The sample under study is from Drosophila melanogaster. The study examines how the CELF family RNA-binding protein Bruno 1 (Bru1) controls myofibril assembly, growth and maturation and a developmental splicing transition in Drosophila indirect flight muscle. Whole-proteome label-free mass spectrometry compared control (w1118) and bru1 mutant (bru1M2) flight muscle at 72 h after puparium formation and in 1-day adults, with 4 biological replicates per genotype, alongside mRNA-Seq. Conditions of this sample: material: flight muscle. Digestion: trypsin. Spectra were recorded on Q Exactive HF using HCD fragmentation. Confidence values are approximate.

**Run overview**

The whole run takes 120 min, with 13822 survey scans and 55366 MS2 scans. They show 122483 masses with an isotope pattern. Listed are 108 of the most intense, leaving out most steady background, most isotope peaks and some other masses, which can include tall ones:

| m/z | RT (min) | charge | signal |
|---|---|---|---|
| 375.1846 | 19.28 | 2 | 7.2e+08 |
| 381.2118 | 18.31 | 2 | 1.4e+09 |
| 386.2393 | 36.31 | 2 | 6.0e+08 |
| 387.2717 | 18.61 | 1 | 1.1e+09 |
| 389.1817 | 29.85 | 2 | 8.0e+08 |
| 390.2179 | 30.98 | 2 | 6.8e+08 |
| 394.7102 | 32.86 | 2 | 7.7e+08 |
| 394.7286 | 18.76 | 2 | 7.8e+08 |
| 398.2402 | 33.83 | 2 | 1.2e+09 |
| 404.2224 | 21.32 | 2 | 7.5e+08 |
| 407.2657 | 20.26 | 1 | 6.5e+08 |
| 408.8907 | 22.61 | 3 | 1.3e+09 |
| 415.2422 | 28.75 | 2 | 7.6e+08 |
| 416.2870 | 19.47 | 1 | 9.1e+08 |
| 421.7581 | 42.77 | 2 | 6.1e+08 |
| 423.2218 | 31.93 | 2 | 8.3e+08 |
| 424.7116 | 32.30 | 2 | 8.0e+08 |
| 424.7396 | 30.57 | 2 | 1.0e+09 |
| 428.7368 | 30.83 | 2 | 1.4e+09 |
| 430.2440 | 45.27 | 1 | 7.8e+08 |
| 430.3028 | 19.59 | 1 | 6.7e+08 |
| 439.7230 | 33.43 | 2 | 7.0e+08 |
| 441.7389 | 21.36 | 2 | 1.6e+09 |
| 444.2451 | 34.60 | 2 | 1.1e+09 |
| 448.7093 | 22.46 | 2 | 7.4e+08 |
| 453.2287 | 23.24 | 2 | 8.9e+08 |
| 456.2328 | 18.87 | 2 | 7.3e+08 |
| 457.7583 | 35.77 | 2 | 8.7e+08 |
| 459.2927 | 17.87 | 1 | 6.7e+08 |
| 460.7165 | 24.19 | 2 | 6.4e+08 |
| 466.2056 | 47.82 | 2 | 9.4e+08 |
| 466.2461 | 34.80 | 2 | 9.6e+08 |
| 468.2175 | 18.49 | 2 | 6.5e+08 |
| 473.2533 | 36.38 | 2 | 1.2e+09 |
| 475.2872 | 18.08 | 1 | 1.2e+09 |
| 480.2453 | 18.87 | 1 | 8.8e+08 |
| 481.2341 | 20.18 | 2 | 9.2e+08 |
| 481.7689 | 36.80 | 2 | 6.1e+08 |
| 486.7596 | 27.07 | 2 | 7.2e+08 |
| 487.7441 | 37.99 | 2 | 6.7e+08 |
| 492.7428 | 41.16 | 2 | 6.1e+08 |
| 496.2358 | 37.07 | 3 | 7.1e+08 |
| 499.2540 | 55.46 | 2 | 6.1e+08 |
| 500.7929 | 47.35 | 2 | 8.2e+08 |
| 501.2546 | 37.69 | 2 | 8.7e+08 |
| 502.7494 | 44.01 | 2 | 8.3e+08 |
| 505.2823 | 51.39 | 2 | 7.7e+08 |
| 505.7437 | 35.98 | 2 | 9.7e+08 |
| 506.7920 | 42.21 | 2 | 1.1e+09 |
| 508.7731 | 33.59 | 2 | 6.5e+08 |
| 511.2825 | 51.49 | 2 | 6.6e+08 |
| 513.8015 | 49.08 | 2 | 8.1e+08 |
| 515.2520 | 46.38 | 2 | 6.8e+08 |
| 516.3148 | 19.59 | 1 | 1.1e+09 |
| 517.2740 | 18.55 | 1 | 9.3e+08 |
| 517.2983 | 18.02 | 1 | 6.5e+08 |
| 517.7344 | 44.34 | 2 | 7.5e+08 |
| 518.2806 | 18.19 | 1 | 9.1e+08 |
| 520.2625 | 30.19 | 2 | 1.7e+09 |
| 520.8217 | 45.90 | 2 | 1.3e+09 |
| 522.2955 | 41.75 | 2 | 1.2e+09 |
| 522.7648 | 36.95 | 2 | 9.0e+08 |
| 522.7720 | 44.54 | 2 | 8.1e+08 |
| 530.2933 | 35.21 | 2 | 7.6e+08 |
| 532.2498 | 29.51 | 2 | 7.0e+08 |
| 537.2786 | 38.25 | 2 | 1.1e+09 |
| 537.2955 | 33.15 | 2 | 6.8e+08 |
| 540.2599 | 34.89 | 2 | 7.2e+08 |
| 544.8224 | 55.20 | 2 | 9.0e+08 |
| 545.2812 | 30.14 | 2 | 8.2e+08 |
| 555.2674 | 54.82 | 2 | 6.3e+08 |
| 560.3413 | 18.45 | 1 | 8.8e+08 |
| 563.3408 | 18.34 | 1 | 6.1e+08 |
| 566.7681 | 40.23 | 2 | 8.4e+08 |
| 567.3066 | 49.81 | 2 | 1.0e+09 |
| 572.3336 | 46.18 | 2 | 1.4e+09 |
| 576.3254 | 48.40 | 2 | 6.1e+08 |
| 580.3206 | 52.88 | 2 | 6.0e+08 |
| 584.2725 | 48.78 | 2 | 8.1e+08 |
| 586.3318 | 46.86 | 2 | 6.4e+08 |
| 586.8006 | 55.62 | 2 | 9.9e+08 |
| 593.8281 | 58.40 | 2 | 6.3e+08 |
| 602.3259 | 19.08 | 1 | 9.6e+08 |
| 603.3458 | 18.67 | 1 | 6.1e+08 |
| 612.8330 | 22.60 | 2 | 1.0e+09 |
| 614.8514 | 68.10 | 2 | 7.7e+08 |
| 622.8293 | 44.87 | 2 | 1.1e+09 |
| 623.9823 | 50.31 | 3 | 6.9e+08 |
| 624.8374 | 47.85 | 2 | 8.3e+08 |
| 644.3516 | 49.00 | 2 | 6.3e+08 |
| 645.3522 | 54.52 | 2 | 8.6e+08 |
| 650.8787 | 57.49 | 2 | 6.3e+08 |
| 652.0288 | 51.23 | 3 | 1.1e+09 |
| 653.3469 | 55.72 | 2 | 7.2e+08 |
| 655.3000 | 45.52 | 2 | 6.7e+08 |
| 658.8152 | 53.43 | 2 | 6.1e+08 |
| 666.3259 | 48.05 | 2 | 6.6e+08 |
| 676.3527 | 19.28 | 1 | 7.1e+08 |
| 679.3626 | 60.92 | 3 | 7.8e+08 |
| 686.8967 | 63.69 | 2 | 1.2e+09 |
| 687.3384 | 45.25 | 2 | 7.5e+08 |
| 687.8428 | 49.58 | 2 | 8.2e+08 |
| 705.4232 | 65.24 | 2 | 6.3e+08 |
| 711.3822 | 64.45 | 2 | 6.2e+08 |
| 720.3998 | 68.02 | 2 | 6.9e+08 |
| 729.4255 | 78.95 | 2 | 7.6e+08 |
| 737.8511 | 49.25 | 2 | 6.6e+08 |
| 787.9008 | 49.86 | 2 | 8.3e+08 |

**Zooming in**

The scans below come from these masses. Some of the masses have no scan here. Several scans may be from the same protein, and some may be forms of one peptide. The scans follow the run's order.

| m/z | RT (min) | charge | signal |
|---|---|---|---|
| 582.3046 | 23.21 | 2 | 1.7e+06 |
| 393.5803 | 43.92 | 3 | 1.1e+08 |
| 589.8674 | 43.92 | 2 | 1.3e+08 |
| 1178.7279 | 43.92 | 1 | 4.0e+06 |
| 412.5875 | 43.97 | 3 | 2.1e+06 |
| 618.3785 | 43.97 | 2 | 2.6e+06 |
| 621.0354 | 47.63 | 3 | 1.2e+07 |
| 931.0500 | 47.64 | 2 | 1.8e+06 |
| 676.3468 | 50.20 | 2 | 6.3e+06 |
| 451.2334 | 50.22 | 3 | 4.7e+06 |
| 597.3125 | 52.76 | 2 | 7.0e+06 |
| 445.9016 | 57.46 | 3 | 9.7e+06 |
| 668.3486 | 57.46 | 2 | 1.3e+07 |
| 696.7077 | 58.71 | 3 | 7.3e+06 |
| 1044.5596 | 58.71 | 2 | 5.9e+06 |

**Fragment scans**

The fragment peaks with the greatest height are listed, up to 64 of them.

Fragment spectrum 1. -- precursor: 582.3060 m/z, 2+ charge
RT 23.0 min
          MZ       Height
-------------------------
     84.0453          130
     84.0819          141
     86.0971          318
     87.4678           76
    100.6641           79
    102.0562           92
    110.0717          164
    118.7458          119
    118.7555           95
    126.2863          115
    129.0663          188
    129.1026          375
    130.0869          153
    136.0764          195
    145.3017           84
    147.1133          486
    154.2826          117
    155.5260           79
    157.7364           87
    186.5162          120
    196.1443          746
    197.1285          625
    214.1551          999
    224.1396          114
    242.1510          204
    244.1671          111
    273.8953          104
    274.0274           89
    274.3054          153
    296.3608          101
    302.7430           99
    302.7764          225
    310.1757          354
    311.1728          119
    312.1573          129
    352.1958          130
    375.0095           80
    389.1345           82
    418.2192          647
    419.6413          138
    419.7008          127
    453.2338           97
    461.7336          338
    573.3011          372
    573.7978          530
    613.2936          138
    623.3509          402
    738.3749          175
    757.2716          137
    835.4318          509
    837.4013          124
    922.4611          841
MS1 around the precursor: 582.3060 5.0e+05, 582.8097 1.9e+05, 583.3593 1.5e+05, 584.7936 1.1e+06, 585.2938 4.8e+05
Plausible peptides:
- QISPDK[Carbamidomethyl]QYK, favoured
Protein: ADP,ATP carrier protein (sesB, Q26365), if the peptide is right
Labelled peaks: [(84.0453, "imm. Q-NH3"), (84.0819, "imm. K-NH3"), (86.0971, "imm. L/I"), (129.1026, "y_1-H2O"), (130.0869, "y_1-NH3"), (136.0764, "imm. Y"), (147.1133, "y_1"), (214.1551, "a_2"), (224.1396, "b_2-H2O"), (242.1510, "b_2"), (310.1757, "y_2"), (311.1728, "b_3-H2O"), (312.1573, "b_3-NH3"), (418.2192, "y_6^2"), (461.7336, "y_7^2"), (573.3011, "prec-H2O^2"), (573.7978, "prec-NH3^2"), (623.3509, "y_4"), (738.3749, "y_5"), (835.4318, "y_6"), (837.4013, "b_7-NH3"), (922.4611, "y_7")]

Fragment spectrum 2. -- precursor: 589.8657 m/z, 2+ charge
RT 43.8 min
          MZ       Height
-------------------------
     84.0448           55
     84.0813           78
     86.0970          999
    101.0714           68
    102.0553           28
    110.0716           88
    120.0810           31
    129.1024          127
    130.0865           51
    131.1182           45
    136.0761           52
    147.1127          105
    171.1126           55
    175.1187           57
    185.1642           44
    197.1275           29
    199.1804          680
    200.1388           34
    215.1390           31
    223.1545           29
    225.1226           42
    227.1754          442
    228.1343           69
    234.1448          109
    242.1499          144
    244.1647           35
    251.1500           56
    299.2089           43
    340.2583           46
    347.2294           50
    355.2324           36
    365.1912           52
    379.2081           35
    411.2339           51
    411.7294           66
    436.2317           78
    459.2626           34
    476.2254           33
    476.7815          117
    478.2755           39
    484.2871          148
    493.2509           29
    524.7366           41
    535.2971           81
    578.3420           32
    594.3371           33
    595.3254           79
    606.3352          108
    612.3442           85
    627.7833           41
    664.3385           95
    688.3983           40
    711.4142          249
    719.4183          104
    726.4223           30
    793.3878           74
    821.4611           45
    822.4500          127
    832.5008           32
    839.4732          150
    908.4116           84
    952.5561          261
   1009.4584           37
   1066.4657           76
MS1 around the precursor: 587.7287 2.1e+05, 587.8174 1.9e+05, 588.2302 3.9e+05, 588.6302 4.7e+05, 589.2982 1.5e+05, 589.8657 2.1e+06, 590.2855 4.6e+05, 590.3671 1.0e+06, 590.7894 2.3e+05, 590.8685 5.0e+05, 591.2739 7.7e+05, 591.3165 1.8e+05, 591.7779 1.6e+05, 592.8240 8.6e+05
Plausible peptides:
- LLLQVQHISK, secure
Protein: ADP,ATP carrier protein (sesB, Q26365)
Labelled peaks: [(84.0448, "imm. Q-NH3"), (84.0813, "imm. K-NH3"), (86.0970, "imm. L/I"), (101.0714, "imm. Q"), (110.0716, "imm. H"), (129.1024, "y_1-H2O"), (130.0865, "y_1-NH3"), (147.1127, "y_1"), (199.1804, "a_2"), (200.1388, "int(QV-CO)"), (223.1545, "int(HI-CO)"), (227.1754, "b_2"), (228.1343, "int(QV)"), (234.1448, "y_2"), (242.1499, "int(LQ)"), (251.1500, "int(HI)"), (340.2583, "b_3"), (347.2294, "y_3"), (355.2324, "int(LLQ)"), (365.1912, "int(VQH)"), (379.2081, "int(QHI)"), (411.2339, "y_7-H2O^2"), (411.7294, "y_7-NH3^2"), (476.7815, "y_8^2"), (478.2755, "int(VQHI)"), (484.2871, "y_4"), (493.2509, "int(QVQH)"), (594.3371, "y_5-H2O"), (612.3442, "y_5"), (711.4142, "y_6"), (821.4611, "y_7-H2O"), (822.4500, "y_7-NH3"), (832.5008, "b_7"), (839.4732, "y_7"), (952.5561, "y_8")]

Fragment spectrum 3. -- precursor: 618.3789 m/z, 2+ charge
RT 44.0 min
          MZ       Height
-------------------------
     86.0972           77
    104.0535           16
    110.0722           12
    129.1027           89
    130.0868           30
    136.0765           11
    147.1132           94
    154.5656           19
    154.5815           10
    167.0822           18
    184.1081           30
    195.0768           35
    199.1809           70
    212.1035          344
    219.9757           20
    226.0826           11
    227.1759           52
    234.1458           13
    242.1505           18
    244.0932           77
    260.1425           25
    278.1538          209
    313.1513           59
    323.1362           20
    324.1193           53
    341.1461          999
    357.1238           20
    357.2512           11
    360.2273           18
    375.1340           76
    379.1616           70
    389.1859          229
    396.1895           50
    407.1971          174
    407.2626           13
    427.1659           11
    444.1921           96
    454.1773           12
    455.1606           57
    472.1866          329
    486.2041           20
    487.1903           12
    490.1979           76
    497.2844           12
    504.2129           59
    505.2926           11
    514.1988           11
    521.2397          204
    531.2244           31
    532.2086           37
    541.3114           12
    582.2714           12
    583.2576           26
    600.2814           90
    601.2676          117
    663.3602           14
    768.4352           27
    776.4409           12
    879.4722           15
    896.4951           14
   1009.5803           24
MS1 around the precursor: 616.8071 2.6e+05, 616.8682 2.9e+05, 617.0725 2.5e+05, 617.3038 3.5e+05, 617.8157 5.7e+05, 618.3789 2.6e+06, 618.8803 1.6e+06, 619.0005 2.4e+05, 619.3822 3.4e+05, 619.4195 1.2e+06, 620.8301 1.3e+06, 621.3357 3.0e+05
Plausible peptides:
- LLLQVQH[Carbamidomethyl]ISK, uncertain
Protein: ADP,ATP carrier protein (sesB, Q26365), if the peptide is right
Labelled peaks: [(86.0972, "imm. L/I"), (110.0722, "imm. H"), (129.1027, "y_1-H2O"), (130.0868, "y_1-NH3"), (147.1132, "y_1"), (199.1809, "a_2"), (227.1759, "b_2"), (234.1458, "y_2"), (505.2926, "y_8^2"), (541.3114, "y_4"), (768.4352, "y_6"), (879.4722, "y_7-NH3"), (896.4951, "y_7"), (1009.5803, "y_8")]

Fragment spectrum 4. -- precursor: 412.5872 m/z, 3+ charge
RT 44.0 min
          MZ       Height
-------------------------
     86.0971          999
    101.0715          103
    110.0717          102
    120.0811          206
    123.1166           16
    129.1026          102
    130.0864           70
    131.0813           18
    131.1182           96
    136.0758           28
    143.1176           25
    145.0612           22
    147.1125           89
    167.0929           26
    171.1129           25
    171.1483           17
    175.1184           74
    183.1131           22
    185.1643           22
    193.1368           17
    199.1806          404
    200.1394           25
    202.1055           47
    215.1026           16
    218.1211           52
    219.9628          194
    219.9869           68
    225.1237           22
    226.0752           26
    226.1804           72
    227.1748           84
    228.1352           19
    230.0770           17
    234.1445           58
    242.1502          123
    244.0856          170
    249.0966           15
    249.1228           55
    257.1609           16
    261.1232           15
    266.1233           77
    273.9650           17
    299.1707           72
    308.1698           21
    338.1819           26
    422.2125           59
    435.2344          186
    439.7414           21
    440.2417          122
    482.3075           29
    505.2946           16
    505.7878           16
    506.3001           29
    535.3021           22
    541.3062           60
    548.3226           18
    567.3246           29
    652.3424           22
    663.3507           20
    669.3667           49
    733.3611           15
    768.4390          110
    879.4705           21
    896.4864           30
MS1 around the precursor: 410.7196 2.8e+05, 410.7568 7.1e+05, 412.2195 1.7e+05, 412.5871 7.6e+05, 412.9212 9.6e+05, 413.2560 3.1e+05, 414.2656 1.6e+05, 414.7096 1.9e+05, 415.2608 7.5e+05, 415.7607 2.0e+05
Against scan 2, this peptide measures about 57.02 Da heavier. Shared peaks include scan 2's b_2, y_1 and y_2. Shifted by that mass, divided by the ion's charge: scan 2's y_4 to 541.3062, y_5 to 669.3667, y_6 to 768.4390, y_7 to 896.4864, y_8^2 to 505.2946.
Plausible peptides:
- LLLQVQH[Carbamidomethyl]ISK, favoured
Protein: ADP,ATP carrier protein (sesB, Q26365), if the peptide is right
Labelled peaks: [(86.0971, "imm. L/I"), (101.0715, "imm. Q"), (110.0717, "imm. H"), (129.1026, "y_1-H2O"), (130.0864, "y_1-NH3"), (147.1125, "y_1"), (199.1806, "a_2"), (200.1394, "int(QV-CO)"), (227.1748, "b_2"), (228.1352, "int(QV)"), (234.1445, "y_2"), (242.1502, "int(LQ)"), (308.1698, "int(H[Carbamidomethyl]I)"), (422.2125, "int(VQH[Carbamidomethyl])"), (439.7414, "y_7-H2O^2"), (440.2417, "y_7-NH3^2"), (505.2946, "y_8^2"), (541.3062, "y_4"), (652.3424, "y_5-NH3"), (669.3667, "y_5"), (768.4390, "y_6"), (879.4705, "y_7-NH3"), (896.4864, "y_7")]

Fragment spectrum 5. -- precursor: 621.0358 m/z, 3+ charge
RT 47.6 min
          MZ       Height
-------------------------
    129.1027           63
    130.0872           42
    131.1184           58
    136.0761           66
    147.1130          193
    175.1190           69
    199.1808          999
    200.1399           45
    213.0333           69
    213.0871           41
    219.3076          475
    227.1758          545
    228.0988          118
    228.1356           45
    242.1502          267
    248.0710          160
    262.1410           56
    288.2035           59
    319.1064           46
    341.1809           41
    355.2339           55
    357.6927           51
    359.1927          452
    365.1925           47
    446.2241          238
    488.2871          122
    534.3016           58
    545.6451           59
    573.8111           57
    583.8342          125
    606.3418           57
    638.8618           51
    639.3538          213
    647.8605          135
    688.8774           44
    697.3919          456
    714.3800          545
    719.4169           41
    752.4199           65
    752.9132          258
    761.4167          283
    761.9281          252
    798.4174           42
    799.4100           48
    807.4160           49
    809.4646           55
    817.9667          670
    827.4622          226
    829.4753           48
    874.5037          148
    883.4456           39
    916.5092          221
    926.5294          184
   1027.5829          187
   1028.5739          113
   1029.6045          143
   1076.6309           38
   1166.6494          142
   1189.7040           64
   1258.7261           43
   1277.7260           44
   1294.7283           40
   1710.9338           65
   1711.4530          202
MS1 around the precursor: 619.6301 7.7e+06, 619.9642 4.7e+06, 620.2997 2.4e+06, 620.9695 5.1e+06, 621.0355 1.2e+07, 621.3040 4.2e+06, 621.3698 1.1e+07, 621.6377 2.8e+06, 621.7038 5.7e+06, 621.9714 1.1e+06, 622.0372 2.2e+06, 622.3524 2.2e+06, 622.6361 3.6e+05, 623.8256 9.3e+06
Compared with scan 2, this peptide measures about 682.37 Da heavier. Shared peaks include scan 2's b_2 and y_1. Shifted by that mass, divided by the ion's charge: scan 2's y_2 to 916.5092 (y_8 here), y_3 to 1029.6045 (y_9 here), y_4 to 1166.6494 (y_10 here), y_5 to 1294.7283 (y_11 here), y_8^2 to 817.9667 (y_14^2 here).
Plausible peptides:
- LLLQVQHISK[Methyl]QISPDK, probable
Protein: ADP,ATP carrier protein (sesB, Q26365)
Labelled peaks: [(129.1027, "y_1-H2O"), (130.0872, "y_1-NH3"), (147.1130, "y_1"), (199.1808, "a_2"), (200.1399, "int(QV-CO)"), (213.0871, "int(PD)"), (227.1758, "b_2"), (228.1356, "int(QV)"), (242.1502, "int(LQ)"), (262.1410, "y_2"), (341.1809, "y_3-H2O"), (355.2339, "int(LLQ)"), (359.1927, "y_3"), (365.1925, "int(VQH)"), (446.2241, "y_4"), (545.6451, "y_14^3"), (583.8342, "y_10^2"), (638.8618, "y_11-H2O^2"), (639.3538, "y_11-NH3^2"), (647.8605, "y_11^2"), (688.8774, "y_12-NH3^2"), (697.3919, "y_12^2"), (752.4199, "y_13-H2O^2"), (752.9132, "y_13-NH3^2"), (761.4167, "y_13^2"), (809.4646, "y_14-NH3^2"), (817.9667, "y_14^2"), (829.4753, "y_7"), (874.5037, "y_15^2"), (916.5092, "y_8"), (1029.6045, "y_9"), (1166.6494, "y_10"), (1294.7283, "y_11")]

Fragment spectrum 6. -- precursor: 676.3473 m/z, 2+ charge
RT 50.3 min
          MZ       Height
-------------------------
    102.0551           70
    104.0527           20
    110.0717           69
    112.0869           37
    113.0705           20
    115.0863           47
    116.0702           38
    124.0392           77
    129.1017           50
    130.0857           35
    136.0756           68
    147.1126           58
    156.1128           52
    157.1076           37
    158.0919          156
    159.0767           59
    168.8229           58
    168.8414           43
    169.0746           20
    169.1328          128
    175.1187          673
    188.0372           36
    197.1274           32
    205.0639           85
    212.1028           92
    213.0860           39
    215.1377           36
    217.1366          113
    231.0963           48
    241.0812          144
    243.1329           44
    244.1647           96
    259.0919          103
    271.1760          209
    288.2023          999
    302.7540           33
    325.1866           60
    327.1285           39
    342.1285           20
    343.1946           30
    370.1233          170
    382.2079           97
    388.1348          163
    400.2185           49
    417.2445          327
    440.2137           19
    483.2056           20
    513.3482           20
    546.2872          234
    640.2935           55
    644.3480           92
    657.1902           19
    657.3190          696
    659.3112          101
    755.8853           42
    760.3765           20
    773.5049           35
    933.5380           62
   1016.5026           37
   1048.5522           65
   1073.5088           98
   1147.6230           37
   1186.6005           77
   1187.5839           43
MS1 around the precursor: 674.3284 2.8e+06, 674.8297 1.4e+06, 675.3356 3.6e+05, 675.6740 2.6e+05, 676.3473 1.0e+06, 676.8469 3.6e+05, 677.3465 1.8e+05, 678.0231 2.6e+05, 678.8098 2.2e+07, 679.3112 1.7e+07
Plausible peptides:
- GM[Oxidation]VDC[Carbamidomethyl]FIRIPK, probable
Protein: ADP,ATP carrier protein (sesB, Q26365)
Labelled peaks: [(104.0527, "imm. M"), (112.0869, "imm. R-NH3"), (129.1017, "y_1-H2O"), (130.0857, "y_1-NH3"), (147.1126, "y_1"), (205.0639, "b_2"), (244.1647, "y_2"), (513.3482, "y_4"), (644.3480, "prec-CH4SO^2"), (773.5049, "y_6"), (933.5380, "y_7"), (1048.5522, "y_8"), (1147.6230, "y_9"), (1187.5839, "b_10-H2O")]

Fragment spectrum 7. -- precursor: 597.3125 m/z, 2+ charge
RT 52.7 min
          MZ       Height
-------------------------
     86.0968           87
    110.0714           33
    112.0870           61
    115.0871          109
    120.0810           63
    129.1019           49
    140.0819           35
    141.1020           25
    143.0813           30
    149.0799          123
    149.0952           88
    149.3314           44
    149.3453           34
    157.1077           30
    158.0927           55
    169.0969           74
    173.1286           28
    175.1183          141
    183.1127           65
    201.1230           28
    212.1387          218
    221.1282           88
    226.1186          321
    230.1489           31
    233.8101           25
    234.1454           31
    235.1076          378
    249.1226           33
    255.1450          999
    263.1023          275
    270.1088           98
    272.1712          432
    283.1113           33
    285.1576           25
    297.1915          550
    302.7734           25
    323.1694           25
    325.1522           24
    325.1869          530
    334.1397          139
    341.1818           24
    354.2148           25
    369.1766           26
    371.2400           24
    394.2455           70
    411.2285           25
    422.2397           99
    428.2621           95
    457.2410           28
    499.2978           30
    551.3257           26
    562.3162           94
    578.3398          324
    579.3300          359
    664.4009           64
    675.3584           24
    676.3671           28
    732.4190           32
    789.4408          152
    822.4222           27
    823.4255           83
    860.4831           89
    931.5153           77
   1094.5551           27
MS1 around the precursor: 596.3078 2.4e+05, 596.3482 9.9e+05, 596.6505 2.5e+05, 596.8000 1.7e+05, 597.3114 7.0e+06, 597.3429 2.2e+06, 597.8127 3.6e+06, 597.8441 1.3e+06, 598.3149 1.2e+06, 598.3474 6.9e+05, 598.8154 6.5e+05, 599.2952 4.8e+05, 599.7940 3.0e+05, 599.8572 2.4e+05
Plausible peptides:
- DFAAGGISAAVSK, secure
Protein: ADP,ATP carrier protein (sesB, Q26365)
Labelled peaks: [(86.0968, "imm. L/I"), (120.0810, "imm. F"), (129.1019, "y_1-H2O"), (234.1454, "y_2"), (235.1076, "a_2"), (263.1023, "b_2"), (334.1397, "b_3"), (422.2397, "y_10-NH3^2"), (562.3162, "y_6"), (732.4190, "y_8"), (789.4408, "y_9"), (860.4831, "y_10"), (931.5153, "y_11")]

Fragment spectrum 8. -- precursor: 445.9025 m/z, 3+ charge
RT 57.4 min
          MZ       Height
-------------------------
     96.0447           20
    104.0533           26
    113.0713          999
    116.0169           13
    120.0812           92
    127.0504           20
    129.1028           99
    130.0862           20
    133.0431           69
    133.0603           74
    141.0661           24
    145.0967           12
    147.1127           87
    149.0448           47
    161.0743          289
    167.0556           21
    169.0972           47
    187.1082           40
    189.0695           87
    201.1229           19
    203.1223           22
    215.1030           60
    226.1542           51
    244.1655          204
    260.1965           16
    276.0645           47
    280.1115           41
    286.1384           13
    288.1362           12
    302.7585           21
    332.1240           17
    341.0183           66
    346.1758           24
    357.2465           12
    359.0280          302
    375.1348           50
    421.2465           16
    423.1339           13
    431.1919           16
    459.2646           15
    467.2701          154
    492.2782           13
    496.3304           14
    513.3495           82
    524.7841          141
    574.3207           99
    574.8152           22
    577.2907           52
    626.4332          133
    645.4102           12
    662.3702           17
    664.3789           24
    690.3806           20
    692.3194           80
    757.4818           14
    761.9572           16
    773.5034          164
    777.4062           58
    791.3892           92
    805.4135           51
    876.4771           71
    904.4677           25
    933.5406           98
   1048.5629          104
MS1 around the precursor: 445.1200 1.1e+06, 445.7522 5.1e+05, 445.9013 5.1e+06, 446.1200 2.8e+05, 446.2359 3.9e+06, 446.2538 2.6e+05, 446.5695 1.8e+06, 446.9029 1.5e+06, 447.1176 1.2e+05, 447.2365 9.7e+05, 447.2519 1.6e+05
Compared with scan 6, the neutral mass is about 15.99 Da lighter. The peaks in common include that scan's y_1, y_2, y_4, y_6, y_7 and y_8. Moved by the same mass: scan 6's b_2 to 189.0695.
Plausible peptides:
- GMVDC[Carbamidomethyl]FIRIPK, secure
Protein: ADP,ATP carrier protein (sesB, Q26365)
Labelled peaks: [(104.0533, "imm. M"), (120.0812, "imm. F"), (129.1028, "y_1-H2O"), (130.0862, "y_1-NH3"), (133.0431, "imm. C(cam)"), (147.1127, "y_1"), (161.0743, "a_2"), (189.0695, "b_2"), (226.1542, "y_2-H2O"), (244.1655, "y_2"), (288.1362, "b_3"), (357.2465, "y_3"), (375.1348, "int(VDC[Carbamidomethyl])"), (423.1339, "int(DC[Carbamidomethyl]F)"), (467.2701, "y_7^2"), (496.3304, "y_4-NH3"), (513.3495, "y_4"), (524.7841, "y_8^2"), (574.3207, "y_9^2"), (577.2907, "int(C[Carbamidomethyl]FIR)"), (626.4332, "y_5"), (773.5034, "y_6"), (933.5406, "y_7"), (1048.5629, "y_8")]

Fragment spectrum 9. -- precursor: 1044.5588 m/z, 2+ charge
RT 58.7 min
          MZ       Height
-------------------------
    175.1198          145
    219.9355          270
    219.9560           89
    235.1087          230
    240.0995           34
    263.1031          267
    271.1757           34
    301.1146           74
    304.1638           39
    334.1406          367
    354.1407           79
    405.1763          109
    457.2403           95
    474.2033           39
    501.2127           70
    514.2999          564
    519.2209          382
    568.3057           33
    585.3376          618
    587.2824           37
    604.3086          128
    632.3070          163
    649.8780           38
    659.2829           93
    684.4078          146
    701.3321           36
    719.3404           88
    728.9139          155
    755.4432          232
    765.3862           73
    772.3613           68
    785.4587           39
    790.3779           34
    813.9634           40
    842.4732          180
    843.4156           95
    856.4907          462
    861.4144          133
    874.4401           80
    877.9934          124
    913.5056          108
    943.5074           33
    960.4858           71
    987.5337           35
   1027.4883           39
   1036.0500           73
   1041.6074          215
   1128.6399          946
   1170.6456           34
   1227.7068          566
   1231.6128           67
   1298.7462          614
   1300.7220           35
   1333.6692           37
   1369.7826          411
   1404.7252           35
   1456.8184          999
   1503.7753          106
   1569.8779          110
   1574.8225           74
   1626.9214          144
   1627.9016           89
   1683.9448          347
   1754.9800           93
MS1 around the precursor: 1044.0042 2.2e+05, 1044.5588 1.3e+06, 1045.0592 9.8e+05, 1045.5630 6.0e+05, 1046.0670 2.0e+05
Compared with scan 7, this peptide measures about 894.49 Da heavier. Recurring here: scan 7's b_2 and b_3. Moved by the same mass: scan 7's y_2 to 1128.6399 (y_10 here), y_6 to 1456.8184 (y_14 here), y_8 to 1626.9214 (y_16 here), y_9 to 1683.9448 (y_17 here), y_10 to 1754.9800 (y_18 here).
Plausible peptides:
- DFAAGGISAAVSK[Carbamidomethyl]TAVAPIER, probable
Protein: ADP,ATP carrier protein (sesB, Q26365)
Labelled peaks: [(175.1198, "y_1"), (235.1087, "a_2"), (263.1031, "b_2"), (304.1638, "y_2"), (334.1406, "b_3"), (405.1763, "b_4"), (501.2127, "b_6-H2O"), (514.2999, "y_4"), (519.2209, "b_6"), (568.3057, "y_5-NH3"), (585.3376, "y_5"), (604.3086, "a_7"), (632.3070, "b_7"), (649.8780, "y_12^2"), (684.4078, "y_6"), (701.3321, "b_8-H2O"), (719.3404, "b_8"), (728.9139, "y_14^2"), (755.4432, "y_7"), (772.3613, "b_9-H2O"), (785.4587, "y_15^2"), (790.3779, "b_9"), (813.9634, "y_16^2"), (842.4732, "y_17^2"), (856.4907, "y_8"), (861.4144, "b_10"), (877.9934, "y_18^2"), (913.5056, "y_19^2"), (960.4858, "b_11"), (1036.0500, "prec-NH3^2"), (1041.6074, "y_9"), (1128.6399, "y_10"), (1227.7068, "y_11"), (1298.7462, "y_12"), (1333.6692, "b_14"), (1369.7826, "y_13"), (1404.7252, "b_15"), (1456.8184, "y_14"), (1503.7753, "b_16"), (1574.8225, "b_17"), (1626.9214, "y_16"), (1683.9448, "y_17"), (1754.9800, "y_18")]

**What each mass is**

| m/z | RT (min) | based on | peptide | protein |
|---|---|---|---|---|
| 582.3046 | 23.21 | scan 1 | QISPDK[Carbamidomethyl]QYK (uncertain) | sesB, if the peptide is right |
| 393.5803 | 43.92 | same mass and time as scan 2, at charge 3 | LLLQVQHISK | sesB |
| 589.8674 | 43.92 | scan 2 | LLLQVQHISK | sesB |
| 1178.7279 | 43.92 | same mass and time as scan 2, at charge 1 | LLLQVQHISK | sesB |
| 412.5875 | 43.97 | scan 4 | LLLQVQH[Carbamidomethyl]ISK (uncertain) | sesB, if the peptide is right |
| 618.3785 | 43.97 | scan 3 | LLLQVQH[Carbamidomethyl]ISK (only a guess) | sesB, if the peptide is right |
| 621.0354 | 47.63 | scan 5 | LLLQVQHISK[Methyl]QISPDK | sesB |
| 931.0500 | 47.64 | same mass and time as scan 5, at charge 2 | LLLQVQHISK[Methyl]QISPDK | sesB |
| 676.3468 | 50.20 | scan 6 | GM[Oxidation]VDC[Carbamidomethyl]FIRIPK | sesB |
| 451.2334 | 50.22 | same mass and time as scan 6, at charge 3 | GM[Oxidation]VDC[Carbamidomethyl]FIRIPK | sesB |
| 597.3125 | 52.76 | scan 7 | DFAAGGISAAVSK | sesB |
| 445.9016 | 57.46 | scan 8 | GMVDC[Carbamidomethyl]FIRIPK | sesB |
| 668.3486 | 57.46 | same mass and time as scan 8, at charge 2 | GMVDC[Carbamidomethyl]FIRIPK | sesB |
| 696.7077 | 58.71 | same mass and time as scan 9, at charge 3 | DFAAGGISAAVSK[Carbamidomethyl]TAVAPIER | sesB |
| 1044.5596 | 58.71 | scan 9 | DFAAGGISAAVSK[Carbamidomethyl]TAVAPIER | sesB |

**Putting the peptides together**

- Scans 2, 5, 6, 7, 8 and 9: 5 peptides of ADP,ATP carrier protein (sesB, Q26365). These scans cover residues 26-46, 49-64 and 68-78 of its 312 residues. Scans 1, 3 and 4 may belong here too.